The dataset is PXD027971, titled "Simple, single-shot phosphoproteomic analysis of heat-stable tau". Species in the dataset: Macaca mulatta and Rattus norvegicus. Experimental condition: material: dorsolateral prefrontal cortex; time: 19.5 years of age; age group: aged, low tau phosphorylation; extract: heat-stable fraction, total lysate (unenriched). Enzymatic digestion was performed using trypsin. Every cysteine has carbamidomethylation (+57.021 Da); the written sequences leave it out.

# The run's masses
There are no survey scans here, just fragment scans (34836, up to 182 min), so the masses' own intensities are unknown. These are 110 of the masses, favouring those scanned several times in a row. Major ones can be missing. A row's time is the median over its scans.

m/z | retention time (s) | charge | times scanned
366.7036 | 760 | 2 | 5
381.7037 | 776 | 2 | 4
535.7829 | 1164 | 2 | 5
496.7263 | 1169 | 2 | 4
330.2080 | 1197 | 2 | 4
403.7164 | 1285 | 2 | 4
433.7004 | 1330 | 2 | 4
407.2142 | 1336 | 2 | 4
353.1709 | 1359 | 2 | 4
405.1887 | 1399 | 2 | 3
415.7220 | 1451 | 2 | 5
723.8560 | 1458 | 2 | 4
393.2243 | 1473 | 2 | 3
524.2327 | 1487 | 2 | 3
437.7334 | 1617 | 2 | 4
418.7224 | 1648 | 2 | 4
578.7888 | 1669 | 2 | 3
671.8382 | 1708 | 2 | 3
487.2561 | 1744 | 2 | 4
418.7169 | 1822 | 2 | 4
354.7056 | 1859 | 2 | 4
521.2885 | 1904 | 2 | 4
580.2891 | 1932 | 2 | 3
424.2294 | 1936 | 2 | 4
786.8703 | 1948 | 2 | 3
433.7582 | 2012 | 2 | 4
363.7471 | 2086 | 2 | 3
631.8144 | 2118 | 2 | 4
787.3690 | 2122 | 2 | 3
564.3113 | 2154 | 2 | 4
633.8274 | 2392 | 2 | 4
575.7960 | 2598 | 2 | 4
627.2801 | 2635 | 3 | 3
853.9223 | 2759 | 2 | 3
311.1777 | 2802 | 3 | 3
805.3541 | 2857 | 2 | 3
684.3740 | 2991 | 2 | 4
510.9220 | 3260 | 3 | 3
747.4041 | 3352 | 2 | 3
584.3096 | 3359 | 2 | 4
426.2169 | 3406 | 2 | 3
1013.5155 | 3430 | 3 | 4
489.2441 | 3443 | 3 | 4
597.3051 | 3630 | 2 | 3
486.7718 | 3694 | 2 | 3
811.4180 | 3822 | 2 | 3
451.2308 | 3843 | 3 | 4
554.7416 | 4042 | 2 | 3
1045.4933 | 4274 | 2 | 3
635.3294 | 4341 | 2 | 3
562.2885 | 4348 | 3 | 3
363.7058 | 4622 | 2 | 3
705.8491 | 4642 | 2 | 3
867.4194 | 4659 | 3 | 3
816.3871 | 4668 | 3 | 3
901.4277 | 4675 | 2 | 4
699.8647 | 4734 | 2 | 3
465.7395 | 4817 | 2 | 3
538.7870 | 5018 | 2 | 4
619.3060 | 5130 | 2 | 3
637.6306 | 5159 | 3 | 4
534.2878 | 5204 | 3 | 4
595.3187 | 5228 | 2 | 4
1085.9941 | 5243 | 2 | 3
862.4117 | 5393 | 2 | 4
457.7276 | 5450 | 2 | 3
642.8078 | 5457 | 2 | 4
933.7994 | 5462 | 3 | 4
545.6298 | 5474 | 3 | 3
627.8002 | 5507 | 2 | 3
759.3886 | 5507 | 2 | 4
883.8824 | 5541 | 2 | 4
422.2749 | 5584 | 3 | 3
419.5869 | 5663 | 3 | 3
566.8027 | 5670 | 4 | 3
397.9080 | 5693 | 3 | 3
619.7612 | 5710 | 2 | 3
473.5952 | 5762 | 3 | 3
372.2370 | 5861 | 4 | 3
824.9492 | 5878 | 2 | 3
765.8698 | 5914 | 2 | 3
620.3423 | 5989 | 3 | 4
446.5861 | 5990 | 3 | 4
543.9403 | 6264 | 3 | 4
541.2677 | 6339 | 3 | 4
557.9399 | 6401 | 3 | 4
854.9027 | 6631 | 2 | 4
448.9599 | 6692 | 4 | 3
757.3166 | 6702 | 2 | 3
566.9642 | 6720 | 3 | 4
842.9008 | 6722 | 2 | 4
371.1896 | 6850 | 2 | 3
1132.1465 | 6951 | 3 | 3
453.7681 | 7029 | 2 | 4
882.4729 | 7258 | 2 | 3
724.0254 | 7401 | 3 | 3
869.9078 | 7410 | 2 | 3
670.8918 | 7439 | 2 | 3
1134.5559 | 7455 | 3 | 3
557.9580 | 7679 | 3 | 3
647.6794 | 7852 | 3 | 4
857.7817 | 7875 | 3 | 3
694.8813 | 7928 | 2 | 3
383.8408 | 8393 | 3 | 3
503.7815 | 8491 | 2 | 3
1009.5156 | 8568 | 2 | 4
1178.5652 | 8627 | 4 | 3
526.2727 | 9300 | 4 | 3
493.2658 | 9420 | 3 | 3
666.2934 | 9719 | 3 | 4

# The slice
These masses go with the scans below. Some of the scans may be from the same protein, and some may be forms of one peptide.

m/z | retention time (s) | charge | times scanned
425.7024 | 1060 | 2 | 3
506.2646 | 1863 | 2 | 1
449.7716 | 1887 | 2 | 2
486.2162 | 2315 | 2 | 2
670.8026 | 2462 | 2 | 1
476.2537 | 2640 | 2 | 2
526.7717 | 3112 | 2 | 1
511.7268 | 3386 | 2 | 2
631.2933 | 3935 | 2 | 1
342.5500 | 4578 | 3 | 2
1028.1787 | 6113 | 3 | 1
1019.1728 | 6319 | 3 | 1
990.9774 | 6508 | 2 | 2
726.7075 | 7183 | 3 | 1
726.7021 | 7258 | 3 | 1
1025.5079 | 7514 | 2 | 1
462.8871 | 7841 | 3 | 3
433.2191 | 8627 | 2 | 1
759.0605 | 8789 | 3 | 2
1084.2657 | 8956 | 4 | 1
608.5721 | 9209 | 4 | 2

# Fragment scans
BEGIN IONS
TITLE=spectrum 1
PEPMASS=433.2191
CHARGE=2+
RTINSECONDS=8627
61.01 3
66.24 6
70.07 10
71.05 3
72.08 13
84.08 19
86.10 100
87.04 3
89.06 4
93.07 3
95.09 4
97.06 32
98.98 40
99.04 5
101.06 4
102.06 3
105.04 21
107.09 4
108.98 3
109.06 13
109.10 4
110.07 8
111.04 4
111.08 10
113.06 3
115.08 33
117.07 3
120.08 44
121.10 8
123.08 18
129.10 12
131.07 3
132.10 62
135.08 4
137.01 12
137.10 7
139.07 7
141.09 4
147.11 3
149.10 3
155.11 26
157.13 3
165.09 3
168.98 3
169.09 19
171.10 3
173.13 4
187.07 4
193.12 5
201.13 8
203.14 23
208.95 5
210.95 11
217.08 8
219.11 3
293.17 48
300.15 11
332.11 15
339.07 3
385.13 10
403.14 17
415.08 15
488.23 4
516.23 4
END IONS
Best match: SEDALFAL (firm, 99%)
Explained peaks:
* 132.10 = y1
* 203.14 = y2
* 217.08 = b2
* 332.11 = b3
* 403.14 = b4
* 516.23 = b5
* 385.13 = b4-H2O
* 488.23 = a5
* 300.15 = internal DAL
* 86.10 = L/I immonium
* 102.06 = E immonium
* 120.08 = F immonium

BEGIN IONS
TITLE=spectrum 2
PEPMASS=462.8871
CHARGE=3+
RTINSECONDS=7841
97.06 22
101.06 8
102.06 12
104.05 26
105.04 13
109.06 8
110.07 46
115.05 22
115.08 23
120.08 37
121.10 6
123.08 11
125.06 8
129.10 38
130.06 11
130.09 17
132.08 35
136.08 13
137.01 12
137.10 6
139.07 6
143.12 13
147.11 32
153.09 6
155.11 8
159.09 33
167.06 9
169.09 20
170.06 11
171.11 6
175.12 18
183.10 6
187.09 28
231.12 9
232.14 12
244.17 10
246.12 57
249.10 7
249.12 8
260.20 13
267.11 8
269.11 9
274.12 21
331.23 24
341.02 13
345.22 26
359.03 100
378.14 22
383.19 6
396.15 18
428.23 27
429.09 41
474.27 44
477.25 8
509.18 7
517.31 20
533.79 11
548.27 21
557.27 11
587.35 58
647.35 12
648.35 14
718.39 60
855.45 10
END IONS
Best match: SWEEHMIEIGR (firm, 99%)
Explained peaks:
* 175.12 = y1
* 232.14 = y2
* 345.22 = y3
* 474.27 = y4
* 587.35 = y5
* 718.39 = y6
* 855.45 = y7
* 428.23 = y7(2+)
* 557.27 = y9(2+)
* 274.12 = b2
* 548.27 = y9-H2O(2+)
* 246.12 = a2
* 378.14 = internal EEH-H2O
* 396.15 = internal EEH
* 102.06 = E immonium
* 104.05 = M immonium
* 110.07 = H immonium
* 159.09 = W immonium

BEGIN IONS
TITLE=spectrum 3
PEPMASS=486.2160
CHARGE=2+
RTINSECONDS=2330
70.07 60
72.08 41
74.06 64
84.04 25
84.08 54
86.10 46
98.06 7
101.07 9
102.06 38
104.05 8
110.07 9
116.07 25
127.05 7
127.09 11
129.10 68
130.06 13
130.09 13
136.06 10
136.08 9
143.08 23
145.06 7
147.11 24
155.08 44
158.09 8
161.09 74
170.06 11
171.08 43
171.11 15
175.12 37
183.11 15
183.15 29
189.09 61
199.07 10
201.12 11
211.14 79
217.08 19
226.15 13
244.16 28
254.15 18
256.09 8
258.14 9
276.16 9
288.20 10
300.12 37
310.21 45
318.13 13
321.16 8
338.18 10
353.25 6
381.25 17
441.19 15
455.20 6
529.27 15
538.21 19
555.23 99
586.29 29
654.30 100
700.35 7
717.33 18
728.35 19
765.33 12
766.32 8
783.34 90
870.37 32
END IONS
Best match: TSEAMYNR (good, 95%)
Explained peaks:
* 175.12 = y1
* 654.30 = y5
* 783.34 = y6
* 870.37 = y7
* 189.09 = b2
* 318.13 = b3
* 158.09 = y1-NH3
* 765.33 = y6-H2O
* 766.32 = y6-NH3
* 171.08 = b2-H2O
* 300.12 = b3-H2O
* 74.06 = a1
* 161.09 = a2
* 84.04 = E-H2O immonium
* 102.06 = E immonium
* 104.05 = M immonium
* 136.08 = Y immonium

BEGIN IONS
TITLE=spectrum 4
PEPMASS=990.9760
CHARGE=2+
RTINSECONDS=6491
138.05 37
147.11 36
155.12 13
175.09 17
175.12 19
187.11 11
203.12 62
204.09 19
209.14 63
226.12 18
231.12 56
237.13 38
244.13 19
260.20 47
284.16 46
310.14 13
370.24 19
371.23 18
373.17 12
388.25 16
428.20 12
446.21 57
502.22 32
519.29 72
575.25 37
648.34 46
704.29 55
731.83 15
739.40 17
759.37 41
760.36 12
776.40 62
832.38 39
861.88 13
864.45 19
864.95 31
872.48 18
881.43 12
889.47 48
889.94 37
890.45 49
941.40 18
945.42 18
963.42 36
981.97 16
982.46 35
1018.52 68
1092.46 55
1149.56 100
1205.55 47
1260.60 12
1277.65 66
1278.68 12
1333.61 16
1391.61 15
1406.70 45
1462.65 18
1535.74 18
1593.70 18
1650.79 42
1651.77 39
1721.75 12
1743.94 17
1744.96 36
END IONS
Best match: AMKDEEKMELQEMQLK (tentative, 50%) or AMKDEEKMEIQEMQLK (tentative, 50%)
Explained peaks (top candidate):
* 147.11 = y1
* 260.20 = y2
* 388.25 = y3
* 519.29 = y4
* 648.34 = y5
* 776.40 = y6
* 889.47 = y7
* 1018.52 = y8
* 1149.56 = y9
* 1277.65 = y10
* 1406.70 = y11
* 1535.74 = y12
* 1650.79 = y13
* 889.94 = y14(2+)
* 446.21 = b4
* 575.25 = b5
* 704.29 = b6
* 832.38 = b7
* 963.42 = b8
* 1092.46 = b9
* 1205.55 = b10
* 1333.61 = b11
* 1462.65 = b12
* 731.83 = b12(2+)
* 1593.70 = b13
* 1721.75 = b14
* 370.24 = y3-H2O
* 371.23 = y3-NH3
* 759.37 = y6-NH3
* 881.43 = y14-NH3(2+)
* 428.20 = b4-H2O
* 945.42 = b8-H2O
* 175.09 = a2
* 981.97 = prec-H2O(2+)
* 982.46 = prec-NH3(2+)
* 244.13 = internal KD
* 373.17 = internal KDE
* 502.22 = internal KDEE

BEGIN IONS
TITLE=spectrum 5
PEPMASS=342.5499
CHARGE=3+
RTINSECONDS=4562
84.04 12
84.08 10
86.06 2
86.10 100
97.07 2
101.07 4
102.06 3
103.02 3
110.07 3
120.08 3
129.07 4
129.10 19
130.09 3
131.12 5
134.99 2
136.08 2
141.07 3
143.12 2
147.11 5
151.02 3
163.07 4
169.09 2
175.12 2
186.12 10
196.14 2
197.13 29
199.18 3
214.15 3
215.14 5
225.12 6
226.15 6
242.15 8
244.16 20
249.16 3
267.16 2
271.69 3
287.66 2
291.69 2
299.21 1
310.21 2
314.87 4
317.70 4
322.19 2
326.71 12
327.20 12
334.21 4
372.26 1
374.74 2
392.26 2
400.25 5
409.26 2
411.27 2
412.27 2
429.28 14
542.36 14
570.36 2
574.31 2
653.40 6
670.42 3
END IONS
Best match: ELIQLGKPK (firm, 99%)
Explained peaks:
* 147.11 = y1
* 244.16 = y2
* 372.26 = y3
* 429.28 = y4
* 542.36 = y5
* 271.69 = y5(2+)
* 670.42 = y6
* 392.26 = y7(2+)
* 129.10 = y1-H2O
* 130.09 = y1-NH3
* 226.15 = y2-H2O
* 411.27 = y4-H2O
* 653.40 = y6-NH3
* 327.20 = y6-NH3(2+)
* 225.12 = b2-H2O
* 102.06 = a1
* 215.14 = a2
* 186.12 = internal GK
* 214.15 = internal IQ-CO
* 242.15 = internal IQ
* 84.04 = E-H2O immonium
* 84.08 = K-NH3 immonium
* 86.10 = L/I immonium
* 101.07 = Q immonium

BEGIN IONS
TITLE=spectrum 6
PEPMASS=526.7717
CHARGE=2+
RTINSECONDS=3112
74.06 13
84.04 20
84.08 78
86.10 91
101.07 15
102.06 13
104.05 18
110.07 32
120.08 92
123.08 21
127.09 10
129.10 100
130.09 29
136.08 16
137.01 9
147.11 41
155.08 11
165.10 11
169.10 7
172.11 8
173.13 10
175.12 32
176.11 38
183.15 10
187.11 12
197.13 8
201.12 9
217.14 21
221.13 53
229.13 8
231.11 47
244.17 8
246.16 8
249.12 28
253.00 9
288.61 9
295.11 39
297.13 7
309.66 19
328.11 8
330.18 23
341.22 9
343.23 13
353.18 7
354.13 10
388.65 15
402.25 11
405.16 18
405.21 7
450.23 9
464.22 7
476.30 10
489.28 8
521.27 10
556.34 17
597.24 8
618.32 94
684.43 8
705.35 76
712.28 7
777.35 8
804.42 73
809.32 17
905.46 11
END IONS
Best match: FTVSPASTSR (firm, 99%)
Explained peaks:
* 175.12 = y1
* 450.23 = y4
* 521.27 = y5
* 618.32 = y6
* 309.66 = y6(2+)
* 705.35 = y7
* 353.18 = y7(2+)
* 804.42 = y8
* 905.46 = y9
* 249.12 = b2
* 231.11 = b2-H2O
* 330.18 = b3-H2O
* 221.13 = a2
* 74.06 = T immonium
* 120.08 = F immonium

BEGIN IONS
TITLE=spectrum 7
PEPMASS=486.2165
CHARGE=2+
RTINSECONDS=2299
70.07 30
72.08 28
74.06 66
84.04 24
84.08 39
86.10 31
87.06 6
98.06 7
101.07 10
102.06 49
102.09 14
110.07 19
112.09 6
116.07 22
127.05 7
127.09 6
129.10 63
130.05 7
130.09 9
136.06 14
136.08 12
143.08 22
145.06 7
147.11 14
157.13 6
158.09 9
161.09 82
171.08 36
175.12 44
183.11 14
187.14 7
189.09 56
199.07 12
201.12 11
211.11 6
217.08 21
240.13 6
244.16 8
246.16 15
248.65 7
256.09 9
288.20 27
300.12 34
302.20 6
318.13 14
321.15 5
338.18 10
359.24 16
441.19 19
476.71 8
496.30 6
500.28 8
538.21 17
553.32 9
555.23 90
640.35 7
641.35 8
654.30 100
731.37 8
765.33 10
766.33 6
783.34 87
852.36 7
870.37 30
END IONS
Same precursor as scan 3. Shared peaks include scan 3's b2, b3, y1, y5, y6 and y7.
Best match: TSEAMYNR (good, 95%)
Explained peaks:
* 175.12 = y1
* 654.30 = y5
* 783.34 = y6
* 870.37 = y7
* 189.09 = b2
* 318.13 = b3
* 158.09 = y1-NH3
* 765.33 = y6-H2O
* 852.36 = y7-H2O
* 171.08 = b2-H2O
* 300.12 = b3-H2O
* 74.06 = a1
* 161.09 = a2
* 199.07 = internal SE-H2O
* 217.08 = internal SE
* 84.04 = E-H2O immonium
* 87.06 = N immonium
* 102.06 = E immonium
* 112.09 = R-NH3 immonium
* 136.08 = Y immonium

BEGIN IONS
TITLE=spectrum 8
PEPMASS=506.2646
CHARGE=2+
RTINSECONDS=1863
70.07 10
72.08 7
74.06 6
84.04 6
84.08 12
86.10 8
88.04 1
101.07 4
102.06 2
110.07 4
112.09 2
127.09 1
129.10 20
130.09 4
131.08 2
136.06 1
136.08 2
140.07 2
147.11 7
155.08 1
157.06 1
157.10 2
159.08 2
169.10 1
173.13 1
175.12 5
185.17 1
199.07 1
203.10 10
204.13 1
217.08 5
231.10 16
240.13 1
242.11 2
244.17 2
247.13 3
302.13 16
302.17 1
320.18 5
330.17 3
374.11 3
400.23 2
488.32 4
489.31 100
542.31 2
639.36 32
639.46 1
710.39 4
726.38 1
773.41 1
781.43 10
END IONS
Best match: TEAAPAAPQR (firm, 99%)
Explained peaks:
* 175.12 = y1
* 400.23 = y3
* 542.31 = y5
* 639.36 = y6
* 320.18 = y6(2+)
* 710.39 = y7
* 781.43 = y8
* 231.10 = b2
* 302.13 = b3
* 74.06 = a1
* 203.10 = a2
* 240.13 = internal AAP
* 70.07 = P immonium
* 84.04 = E-H2O immonium
* 101.07 = Q immonium
* 102.06 = E immonium
* 112.09 = R-NH3 immonium

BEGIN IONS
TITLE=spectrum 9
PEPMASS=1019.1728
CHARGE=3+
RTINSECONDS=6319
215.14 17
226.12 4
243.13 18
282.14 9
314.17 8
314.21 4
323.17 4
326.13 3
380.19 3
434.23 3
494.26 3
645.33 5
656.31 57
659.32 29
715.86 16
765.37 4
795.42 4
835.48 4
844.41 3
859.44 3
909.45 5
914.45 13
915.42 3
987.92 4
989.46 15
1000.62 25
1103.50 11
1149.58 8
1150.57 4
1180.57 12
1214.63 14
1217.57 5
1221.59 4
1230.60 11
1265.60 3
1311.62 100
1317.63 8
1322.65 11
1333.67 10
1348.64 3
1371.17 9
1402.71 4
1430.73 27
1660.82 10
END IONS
Best match: LEAPPSPSLGSGLGTEHLPPQPTESSSPER isolated at M+1 (tentative, 60%)
Explained peaks:
* 989.46 = y9
* 1311.62 = y12
* 656.31 = y12(2+)
* 1230.60 = y24(2+)
* 1322.65 = y26(2+)
* 1371.17 = y27(2+)
* 914.45 = y27(3+)
* 243.13 = b2
* 314.17 = b3
* 1221.59 = y24-H2O(2+)
* 1265.60 = y25-NH3(2+)
* 215.14 = a2
* 226.12 = internal PQ
* 282.14 = internal PPS
* 323.17 = internal PPQ
* 380.19 = internal EHL

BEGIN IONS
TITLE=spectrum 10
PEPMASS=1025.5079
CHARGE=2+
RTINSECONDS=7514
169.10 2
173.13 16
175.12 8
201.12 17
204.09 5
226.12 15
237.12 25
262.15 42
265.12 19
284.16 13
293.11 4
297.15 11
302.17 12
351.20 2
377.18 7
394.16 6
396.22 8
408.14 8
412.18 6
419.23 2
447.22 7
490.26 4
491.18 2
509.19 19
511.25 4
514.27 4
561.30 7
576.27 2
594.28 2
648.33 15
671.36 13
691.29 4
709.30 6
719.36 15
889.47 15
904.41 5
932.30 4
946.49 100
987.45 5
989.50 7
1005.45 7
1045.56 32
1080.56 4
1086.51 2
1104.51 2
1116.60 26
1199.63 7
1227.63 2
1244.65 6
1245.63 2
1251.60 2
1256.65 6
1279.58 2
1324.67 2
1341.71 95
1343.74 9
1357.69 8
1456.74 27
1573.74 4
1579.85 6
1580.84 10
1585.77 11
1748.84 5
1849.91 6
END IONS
Best match: TVTYEDPQAVGGLASALDSR (firm, 99%)
Explained peaks:
* 175.12 = y1
* 262.15 = y2
* 377.18 = y3
* 490.26 = y4
* 561.30 = y5
* 648.33 = y6
* 719.36 = y7
* 889.47 = y9
* 946.49 = y10
* 1045.56 = y11
* 1116.60 = y12
* 1244.65 = y13
* 1341.71 = y14
* 671.36 = y14(2+)
* 1456.74 = y15
* 1585.77 = y16
* 1748.84 = y17
* 201.12 = b2
* 302.17 = b3
* 594.28 = b5
* 709.30 = b6
* 1005.45 = b9
* 1104.51 = b10
* 1227.63 = y13-NH3
* 1324.67 = y14-NH3
* 284.16 = b3-H2O
* 447.22 = b4-H2O
* 576.27 = b5-H2O
* 691.29 = b6-H2O
* 987.45 = b9-H2O
* 1086.51 = b10-H2O
* 173.13 = a2
* 226.12 = internal PQ
* 237.12 = internal TY-CO
* 265.12 = internal TY
* 293.11 = internal YE
* 297.15 = internal PQA
* 394.16 = internal TYE
* 396.22 = internal PQAV
* 408.14 = internal YED
* 412.18 = internal DPQA
* 509.19 = internal TYED

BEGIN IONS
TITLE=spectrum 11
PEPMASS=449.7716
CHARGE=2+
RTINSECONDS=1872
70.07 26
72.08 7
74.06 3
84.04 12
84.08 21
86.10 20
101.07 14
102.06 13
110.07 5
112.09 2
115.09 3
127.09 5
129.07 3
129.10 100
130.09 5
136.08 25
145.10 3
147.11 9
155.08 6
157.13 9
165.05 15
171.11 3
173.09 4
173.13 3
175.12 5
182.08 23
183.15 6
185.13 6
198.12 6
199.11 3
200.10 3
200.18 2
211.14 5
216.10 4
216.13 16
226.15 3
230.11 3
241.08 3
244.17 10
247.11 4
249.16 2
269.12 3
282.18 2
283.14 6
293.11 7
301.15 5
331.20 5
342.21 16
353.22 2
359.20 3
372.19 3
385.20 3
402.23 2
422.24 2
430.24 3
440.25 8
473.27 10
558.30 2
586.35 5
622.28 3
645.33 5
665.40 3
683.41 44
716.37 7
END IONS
Best match: unknown
Seems to contain ions of: ALASQAPSR/2 at m/z 450.75, with y1 175.12, b2 185.13, y3 359.20, y4 430.24, y5 558.30, y6 645.33, y7 716.37

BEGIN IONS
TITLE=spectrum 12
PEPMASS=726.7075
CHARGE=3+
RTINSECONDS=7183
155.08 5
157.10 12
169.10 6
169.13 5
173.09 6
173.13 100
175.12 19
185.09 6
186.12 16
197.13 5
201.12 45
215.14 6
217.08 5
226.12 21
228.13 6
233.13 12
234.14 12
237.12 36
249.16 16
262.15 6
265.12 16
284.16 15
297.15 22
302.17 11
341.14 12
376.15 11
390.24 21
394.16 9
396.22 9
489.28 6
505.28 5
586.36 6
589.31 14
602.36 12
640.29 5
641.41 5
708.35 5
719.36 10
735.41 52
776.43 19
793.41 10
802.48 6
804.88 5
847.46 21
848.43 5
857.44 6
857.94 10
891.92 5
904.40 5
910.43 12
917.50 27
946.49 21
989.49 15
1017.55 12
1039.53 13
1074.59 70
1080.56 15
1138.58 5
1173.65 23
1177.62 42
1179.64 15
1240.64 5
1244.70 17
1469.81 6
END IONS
Compared with scan 10, the neutral mass is about 128.10 Da heavier. Shared peaks include that scan's b2 and b3. Shifted by that mass: that scan's y2 to 390.24 (y3 here), y3 to 505.28 (y4 here), y6 to 776.43 (y7 here), y7 to 847.46 (y8 here), y9 to 1017.55 (y10 here).
Best match: TVTYEDPQAVGGLASALDSRK (firm, 99%)
Explained peaks:
* 390.24 = y3
* 505.28 = y4
* 776.43 = y7
* 847.46 = y8
* 1017.55 = y10
* 1074.59 = y11
* 1173.65 = y12
* 1244.70 = y13
* 1469.81 = y15
* 735.41 = y15(2+)
* 857.44 = y17(2+)
* 989.49 = y19(2+)
* 201.12 = b2
* 302.17 = b3
* 848.43 = y17-H2O(2+)
* 284.16 = b3-H2O
* 173.13 = a2
* 157.10 = internal VG
* 226.12 = internal PQ
* 228.13 = internal AVG
* 237.12 = internal TY-CO
* 265.12 = internal TY
* 297.15 = internal PQA
* 341.14 = internal DPQ
* 376.15 = internal TYE-H2O
* 394.16 = internal TYE
* 396.22 = internal PQAV
* 857.94 = y17(2+)+i

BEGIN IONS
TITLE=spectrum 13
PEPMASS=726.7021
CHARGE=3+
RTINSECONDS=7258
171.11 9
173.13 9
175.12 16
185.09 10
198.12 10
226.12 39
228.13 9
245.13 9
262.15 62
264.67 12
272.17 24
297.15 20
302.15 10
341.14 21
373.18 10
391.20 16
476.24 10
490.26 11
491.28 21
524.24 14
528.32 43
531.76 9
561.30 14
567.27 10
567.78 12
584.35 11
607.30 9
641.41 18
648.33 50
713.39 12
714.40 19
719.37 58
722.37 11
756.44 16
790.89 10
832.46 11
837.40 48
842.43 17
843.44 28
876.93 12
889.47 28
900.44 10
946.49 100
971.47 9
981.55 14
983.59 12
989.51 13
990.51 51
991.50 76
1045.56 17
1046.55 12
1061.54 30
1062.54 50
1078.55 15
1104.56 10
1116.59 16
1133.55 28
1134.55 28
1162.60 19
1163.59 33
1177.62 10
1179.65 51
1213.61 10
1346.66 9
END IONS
Compared with scan 10, this peptide measures about 128.08 Da heavier. The peaks in common include that scan's y4, y5, y6, y7, y9, y10, y11 and y12. Moved by the same mass: scan 10's b5 to 722.37 (b6 here), b6 to 837.40 (b7 here), b9 to 1133.55 (b10 here).
Best match: KTVTYEDPQAVGGLASALDSR (good, 90%)
Explained peaks:
* 175.12 = y1
* 262.15 = y2
* 490.26 = y4
* 561.30 = y5
* 648.33 = y6
* 719.37 = y7
* 832.46 = y8
* 889.47 = y9
* 946.49 = y10
* 1045.56 = y11
* 1116.59 = y12
* 722.37 = b6
* 837.40 = b7
* 531.76 = b9(2+)
* 1133.55 = b10
* 567.27 = b10(2+)
* 1346.66 = b13
* 245.13 = y2-NH3
* 228.13 = internal AVG
* 297.15 = internal PQA
* 341.14 = internal DPQ
* 567.78 = b10(2+)+i
* 1134.55 = b10+i

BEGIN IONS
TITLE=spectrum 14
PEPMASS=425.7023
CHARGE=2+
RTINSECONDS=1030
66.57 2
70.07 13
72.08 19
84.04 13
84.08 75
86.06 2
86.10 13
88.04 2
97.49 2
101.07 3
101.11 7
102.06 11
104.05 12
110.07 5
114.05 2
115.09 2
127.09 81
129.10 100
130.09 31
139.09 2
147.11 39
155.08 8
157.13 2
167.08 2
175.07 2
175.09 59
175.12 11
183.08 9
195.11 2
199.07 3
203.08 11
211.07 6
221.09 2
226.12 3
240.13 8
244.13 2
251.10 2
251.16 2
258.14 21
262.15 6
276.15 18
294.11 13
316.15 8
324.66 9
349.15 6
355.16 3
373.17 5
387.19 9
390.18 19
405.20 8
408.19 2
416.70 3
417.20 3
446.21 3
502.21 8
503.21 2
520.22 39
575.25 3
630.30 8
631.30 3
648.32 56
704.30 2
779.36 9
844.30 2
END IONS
Best match: AMKDEEK (firm, 99%)
Explained peaks:
* 147.11 = y1
* 276.15 = y2
* 405.20 = y3
* 520.22 = y4
* 648.32 = y5
* 324.66 = y5(2+)
* 779.36 = y6
* 390.18 = y6(2+)
* 203.08 = b2
* 446.21 = b4
* 575.25 = b5
* 704.30 = b6
* 129.10 = y1-H2O
* 130.09 = y1-NH3
* 258.14 = y2-H2O
* 387.19 = y3-H2O
* 502.21 = y4-H2O
* 630.30 = y5-H2O
* 631.30 = y5-NH3
* 316.15 = y5-NH3(2+)
* 175.09 = a2
* 416.70 = prec-H2O(2+)
* 244.13 = internal KD
* 355.16 = internal KDE-H2O
* 373.17 = internal KDE
* 84.04 = E-H2O immonium
* 84.08 = K-NH3 immonium
* 88.04 = D immonium
* 101.11 = K immonium
* 102.06 = E immonium
* 104.05 = M immonium

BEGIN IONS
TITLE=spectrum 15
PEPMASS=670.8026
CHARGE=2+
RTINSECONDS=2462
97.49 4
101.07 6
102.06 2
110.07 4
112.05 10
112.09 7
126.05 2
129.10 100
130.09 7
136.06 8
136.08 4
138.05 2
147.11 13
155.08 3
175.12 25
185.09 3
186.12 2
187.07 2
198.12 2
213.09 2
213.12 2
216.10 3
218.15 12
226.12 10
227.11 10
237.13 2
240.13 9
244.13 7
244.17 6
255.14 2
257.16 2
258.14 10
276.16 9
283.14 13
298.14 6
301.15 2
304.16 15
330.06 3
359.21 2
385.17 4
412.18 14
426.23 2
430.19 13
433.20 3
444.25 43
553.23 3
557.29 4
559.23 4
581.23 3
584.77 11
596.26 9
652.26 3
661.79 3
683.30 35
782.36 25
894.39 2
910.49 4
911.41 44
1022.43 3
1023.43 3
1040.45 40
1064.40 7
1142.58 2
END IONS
Best match: GDKEEVSYEER (firm, 99%)
Explained peaks:
* 175.12 = y1
* 304.16 = y2
* 433.20 = y3
* 596.26 = y4
* 683.30 = y5
* 782.36 = y6
* 911.41 = y7
* 1040.45 = y8
* 584.77 = y9(2+)
* 301.15 = b3
* 430.19 = b4
* 559.23 = b5
* 894.39 = y7-NH3
* 1022.43 = y8-H2O
* 1023.43 = y8-NH3
* 283.14 = b3-H2O
* 412.18 = b4-H2O
* 661.79 = prec-H2O(2+)
* 240.13 = internal KE-H2O
* 244.13 = internal DK
* 258.14 = internal KE
* 102.06 = E immonium
* 112.09 = R-NH3 immonium
* 136.08 = Y immonium

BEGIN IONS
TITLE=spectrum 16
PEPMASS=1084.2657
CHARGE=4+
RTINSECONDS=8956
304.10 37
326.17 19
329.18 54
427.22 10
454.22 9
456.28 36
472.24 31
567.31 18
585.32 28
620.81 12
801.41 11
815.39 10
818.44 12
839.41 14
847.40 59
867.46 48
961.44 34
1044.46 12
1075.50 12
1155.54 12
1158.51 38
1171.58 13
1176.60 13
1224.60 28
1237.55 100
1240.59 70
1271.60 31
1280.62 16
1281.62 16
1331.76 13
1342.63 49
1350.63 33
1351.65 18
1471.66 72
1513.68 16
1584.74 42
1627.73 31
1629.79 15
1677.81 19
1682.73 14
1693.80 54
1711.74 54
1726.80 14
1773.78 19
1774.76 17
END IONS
Best match: unknown

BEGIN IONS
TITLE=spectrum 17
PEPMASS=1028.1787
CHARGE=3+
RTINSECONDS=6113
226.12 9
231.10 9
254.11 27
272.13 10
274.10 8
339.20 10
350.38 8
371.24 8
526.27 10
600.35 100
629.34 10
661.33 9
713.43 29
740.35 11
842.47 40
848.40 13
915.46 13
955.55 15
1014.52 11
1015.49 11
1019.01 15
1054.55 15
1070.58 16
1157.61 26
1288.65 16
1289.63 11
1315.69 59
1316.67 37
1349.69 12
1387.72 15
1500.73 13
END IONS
Best match: SPSLSGASAKPAPQSSENAGTSDLELPISQR (good, 90%)
Explained peaks:
* 600.35 = y5
* 713.43 = y6
* 842.47 = y7
* 955.55 = y8
* 1070.58 = y9
* 1157.61 = y10
* 1315.69 = y12
* 1349.69 = y27(2+)
* 272.13 = b3
* 1054.55 = b12
* 254.11 = b3-H2O
* 740.35 = b9-H2O
* 226.12 = internal PQ

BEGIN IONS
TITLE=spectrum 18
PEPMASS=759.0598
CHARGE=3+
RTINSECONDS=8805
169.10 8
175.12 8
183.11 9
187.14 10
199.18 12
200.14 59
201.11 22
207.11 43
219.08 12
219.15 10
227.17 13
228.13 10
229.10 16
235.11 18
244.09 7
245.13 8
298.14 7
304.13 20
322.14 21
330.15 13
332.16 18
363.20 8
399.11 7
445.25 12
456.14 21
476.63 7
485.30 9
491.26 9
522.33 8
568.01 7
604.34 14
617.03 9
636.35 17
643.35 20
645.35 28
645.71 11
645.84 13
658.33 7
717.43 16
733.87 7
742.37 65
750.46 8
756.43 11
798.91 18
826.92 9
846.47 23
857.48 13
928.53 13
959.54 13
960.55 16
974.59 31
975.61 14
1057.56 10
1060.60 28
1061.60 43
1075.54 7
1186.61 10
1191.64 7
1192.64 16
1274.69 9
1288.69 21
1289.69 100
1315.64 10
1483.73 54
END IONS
Best match: AYSMILLPAEEEATLGARPDK (firm, 99%)
Explained peaks:
* 643.35 = y6
* 756.43 = y7
* 857.48 = y8
* 928.53 = y9
* 1057.56 = y10
* 1186.61 = y11
* 1315.64 = y12
* 658.33 = y12(2+)
* 1483.73 = y14
* 742.37 = y14(2+)
* 798.91 = y15(2+)
* 235.11 = b2
* 322.14 = b3
* 733.87 = y14-NH3(2+)
* 304.13 = b3-H2O
* 207.11 = a2
* 298.14 = internal PAE
* 332.16 = internal SMI
* 445.25 = internal SMIL
Probably mixed in: NIPMTLELLQSTR/2 at m/z 758.41, with y1 175.12, b2 228.13, y3 363.20, y4 491.26, y5 604.34, y6 717.43, y7 846.47, y9 1060.60, y10 1191.64, y11 1288.69

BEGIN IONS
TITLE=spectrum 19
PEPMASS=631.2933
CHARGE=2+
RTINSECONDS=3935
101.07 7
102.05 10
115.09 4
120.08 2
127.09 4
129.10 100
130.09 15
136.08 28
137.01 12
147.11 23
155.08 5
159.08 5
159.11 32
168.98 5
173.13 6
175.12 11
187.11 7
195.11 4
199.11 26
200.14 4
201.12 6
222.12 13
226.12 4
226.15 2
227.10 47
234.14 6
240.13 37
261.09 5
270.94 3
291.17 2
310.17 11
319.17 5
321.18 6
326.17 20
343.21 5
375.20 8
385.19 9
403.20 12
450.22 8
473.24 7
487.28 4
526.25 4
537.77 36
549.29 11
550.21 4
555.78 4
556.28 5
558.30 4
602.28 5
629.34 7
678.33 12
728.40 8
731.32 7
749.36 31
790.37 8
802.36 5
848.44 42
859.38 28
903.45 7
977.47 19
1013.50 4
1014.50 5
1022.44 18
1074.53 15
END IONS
Best match: (-17.03)-QKYGAEEYYK (firm, 99%)
Explained peaks:
* 147.11 = y1
* 310.17 = y2
* 473.24 = y3
* 602.28 = y4
* 731.32 = y5
* 802.36 = y6
* 859.38 = y7
* 1022.44 = y8
* 240.13 = b2
* 403.20 = b3
* 129.10 = y1-H2O
* 130.09 = y1-NH3
* 222.12 = b2-H2O
* 385.19 = b3-H2O
* 375.20 = a3
* 101.07 = Q immonium
* 102.05 = E immonium
* 136.08 = Y immonium

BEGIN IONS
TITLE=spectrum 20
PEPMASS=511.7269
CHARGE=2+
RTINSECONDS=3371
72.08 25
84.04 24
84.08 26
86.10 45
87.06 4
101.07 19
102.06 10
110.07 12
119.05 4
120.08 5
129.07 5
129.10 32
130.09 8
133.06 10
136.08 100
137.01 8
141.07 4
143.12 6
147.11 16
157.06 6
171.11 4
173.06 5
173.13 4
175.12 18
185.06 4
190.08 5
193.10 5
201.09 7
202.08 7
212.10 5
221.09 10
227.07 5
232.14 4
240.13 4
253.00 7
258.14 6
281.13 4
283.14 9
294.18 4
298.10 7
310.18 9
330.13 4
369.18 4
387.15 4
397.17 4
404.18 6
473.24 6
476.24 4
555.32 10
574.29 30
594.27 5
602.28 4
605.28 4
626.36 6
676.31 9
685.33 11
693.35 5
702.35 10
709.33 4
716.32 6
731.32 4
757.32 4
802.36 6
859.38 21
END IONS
Compared with scan 19, this peptide measures about 239.13 Da lighter. The peaks in common include scan 19's y1, y2, y3, y4, y5, y6 and y7.
Best match: YGAEEYYK (firm, 99%)
Explained peaks:
* 147.11 = y1
* 310.18 = y2
* 473.24 = y3
* 602.28 = y4
* 731.32 = y5
* 802.36 = y6
* 859.38 = y7
* 221.09 = b2
* 129.10 = y1-H2O
* 130.09 = y1-NH3
* 193.10 = a2
* 330.13 = internal AEE
* 387.15 = internal GAEE
* 84.04 = E-H2O immonium
* 84.08 = K-NH3 immonium
* 102.06 = E immonium
* 136.08 = Y immonium
Probably mixed in: SNEKEQLQGLNDR/3 at m/z 510.92, with y1 175.12, b2 202.08, y3 404.18, y5 574.29, y6 702.35, b6 716.32

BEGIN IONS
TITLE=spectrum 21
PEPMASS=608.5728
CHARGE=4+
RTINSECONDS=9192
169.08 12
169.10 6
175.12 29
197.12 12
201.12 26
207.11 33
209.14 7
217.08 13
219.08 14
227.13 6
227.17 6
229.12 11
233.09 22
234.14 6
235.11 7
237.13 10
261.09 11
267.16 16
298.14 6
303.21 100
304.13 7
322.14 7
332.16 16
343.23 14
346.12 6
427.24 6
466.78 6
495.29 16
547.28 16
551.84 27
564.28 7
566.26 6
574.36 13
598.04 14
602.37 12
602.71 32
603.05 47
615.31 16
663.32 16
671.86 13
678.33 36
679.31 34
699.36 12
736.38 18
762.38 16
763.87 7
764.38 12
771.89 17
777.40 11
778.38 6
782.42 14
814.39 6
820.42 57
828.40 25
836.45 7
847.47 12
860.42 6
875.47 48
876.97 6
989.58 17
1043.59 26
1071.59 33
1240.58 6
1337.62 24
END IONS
Relative to scan 18, the neutral mass is about 156.10 Da heavier. The peaks in common include scan 18's b2 and b3. Moved by the same mass, divided by the ion's charge: scan 18's y12(2+) to 736.38 (y13(2+) here), y14(2+) to 820.42 (y15(2+) here), y15(2+) to 876.97 (y16(2+) here).
Best match: AYSMILLPAEEEATLGARPDKR (firm, 99%)
Explained peaks:
* 175.12 = y1
* 303.21 = y2
* 267.16 = y7(3+)
* 671.86 = y12(2+)
* 736.38 = y13(2+)
* 771.89 = y14(2+)
* 820.42 = y15(2+)
* 547.28 = y15(3+)
* 876.97 = y16(2+)
* 235.11 = b2
* 322.14 = b3
* 566.26 = b5
* 782.42 = y7-NH3
* 304.13 = b3-H2O
* 207.11 = a2
* 298.14 = internal PAE
* 332.16 = internal SMI

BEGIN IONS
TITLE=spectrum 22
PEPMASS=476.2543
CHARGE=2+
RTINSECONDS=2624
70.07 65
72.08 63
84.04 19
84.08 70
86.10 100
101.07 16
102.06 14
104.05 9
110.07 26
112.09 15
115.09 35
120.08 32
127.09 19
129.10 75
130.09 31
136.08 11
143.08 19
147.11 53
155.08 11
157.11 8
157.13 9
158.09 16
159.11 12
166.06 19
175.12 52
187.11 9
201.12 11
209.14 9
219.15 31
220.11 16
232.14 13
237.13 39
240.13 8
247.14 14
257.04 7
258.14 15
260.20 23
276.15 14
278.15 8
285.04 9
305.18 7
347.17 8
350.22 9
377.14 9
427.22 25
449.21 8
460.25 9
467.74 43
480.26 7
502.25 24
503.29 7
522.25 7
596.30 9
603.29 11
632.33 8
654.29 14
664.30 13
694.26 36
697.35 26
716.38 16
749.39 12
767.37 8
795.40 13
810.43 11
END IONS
Best match: RYESQLR (firm, 99%)
Explained peaks:
* 175.12 = y1
* 503.29 = y4
* 632.33 = y5
* 795.40 = y6
* 449.21 = b3
* 664.30 = b5
* 157.11 = y1-H2O
* 158.09 = y1-NH3
* 467.74 = prec-NH3(2+)
* 84.04 = E-H2O immonium
* 86.10 = L/I immonium
* 101.07 = Q immonium
* 102.06 = E immonium
* 112.09 = R-NH3 immonium
* 136.08 = Y immonium
Probably mixed in: VHLTPEEK/2 at m/z 476.76, with y1 147.11, b2 237.13, y2 276.15, b3 350.22, y4 502.25, y5 603.29, y6 716.38

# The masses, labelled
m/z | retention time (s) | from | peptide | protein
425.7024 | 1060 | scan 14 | AMKDEEK | TPM2 (or a close relative)
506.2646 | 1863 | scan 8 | TEAAPAAPQR | BAG3
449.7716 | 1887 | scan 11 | unknown | -
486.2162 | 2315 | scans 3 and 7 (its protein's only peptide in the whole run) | TSEAMYNR | PHEX (rests on one peptide)
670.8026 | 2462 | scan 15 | GDKEEVSYEER | HEBP1
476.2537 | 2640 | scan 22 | RYESQLR | PFDN6
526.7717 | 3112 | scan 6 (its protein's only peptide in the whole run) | FTVSPASTSR | AATK (rests on one peptide)
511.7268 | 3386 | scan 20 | YGAEEYYK | TFAM
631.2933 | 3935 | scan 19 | (-17.03)-QKYGAEEYYK | TFAM
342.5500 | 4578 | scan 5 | ELIQLGKPK | TFAM
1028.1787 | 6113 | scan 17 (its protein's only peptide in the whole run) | SPSLSGASAKPAPQSSENAGTSDLELPISQR | ARHGAP21 (rests on one peptide)
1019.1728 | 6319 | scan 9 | LEAPPSPSLGSGLGTEHLPPQPTESSSPER isolated at M+1 (uncertain) | CARMIL2, if the peptide is right
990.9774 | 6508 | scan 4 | AMKDEEKMELQEMQLK (I or L uncertain) | TPM2 (or a close relative)
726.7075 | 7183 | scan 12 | TVTYEDPQAVGGLASALDSRK | TOM1L2
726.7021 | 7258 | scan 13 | KTVTYEDPQAVGGLASALDSR | TOM1L2
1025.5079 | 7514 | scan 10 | TVTYEDPQAVGGLASALDSR | TOM1L2
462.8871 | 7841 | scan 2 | SWEEHMIEIGR | TFAM
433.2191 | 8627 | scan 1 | SEDALFAL | TOM1L2
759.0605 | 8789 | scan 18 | AYSMILLPAEEEATLGARPDK | CARMIL2
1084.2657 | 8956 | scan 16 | unknown | -
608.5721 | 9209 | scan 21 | AYSMILLPAEEEATLGARPDKR | CARMIL2

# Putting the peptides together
- Scans 1, 10, 12 and 13: 4 peptides of TOM1-like protein 2 isoform 3 (TOM1L2, I0FPF0). These scans cover residues 400-421 and 500-507 of its 507 residues.
- Scans 2, 5, 19 and 20: 4 peptides of Transcription factor A, mitochondrial (TFAM, F7FXP0). These scans cover residues 148-156, 217-227 and 239-248 of its 248 residues.
- Scans 4 and 14: 2 peptides of Tropomyosin 2 (TPM2, F7GSX6). These scans cover residues 134-149 of its 284 residues. Each could also come from a close relative.
- Scans 18 and 21: 2 peptides of Capping protein, Arp2/3 and myosin-I linker protein 2 (CARMIL2, A0A1D5QSG7). These scans cover residues 1175-1196 of its 1436 residues. Scan 9 may belong here too.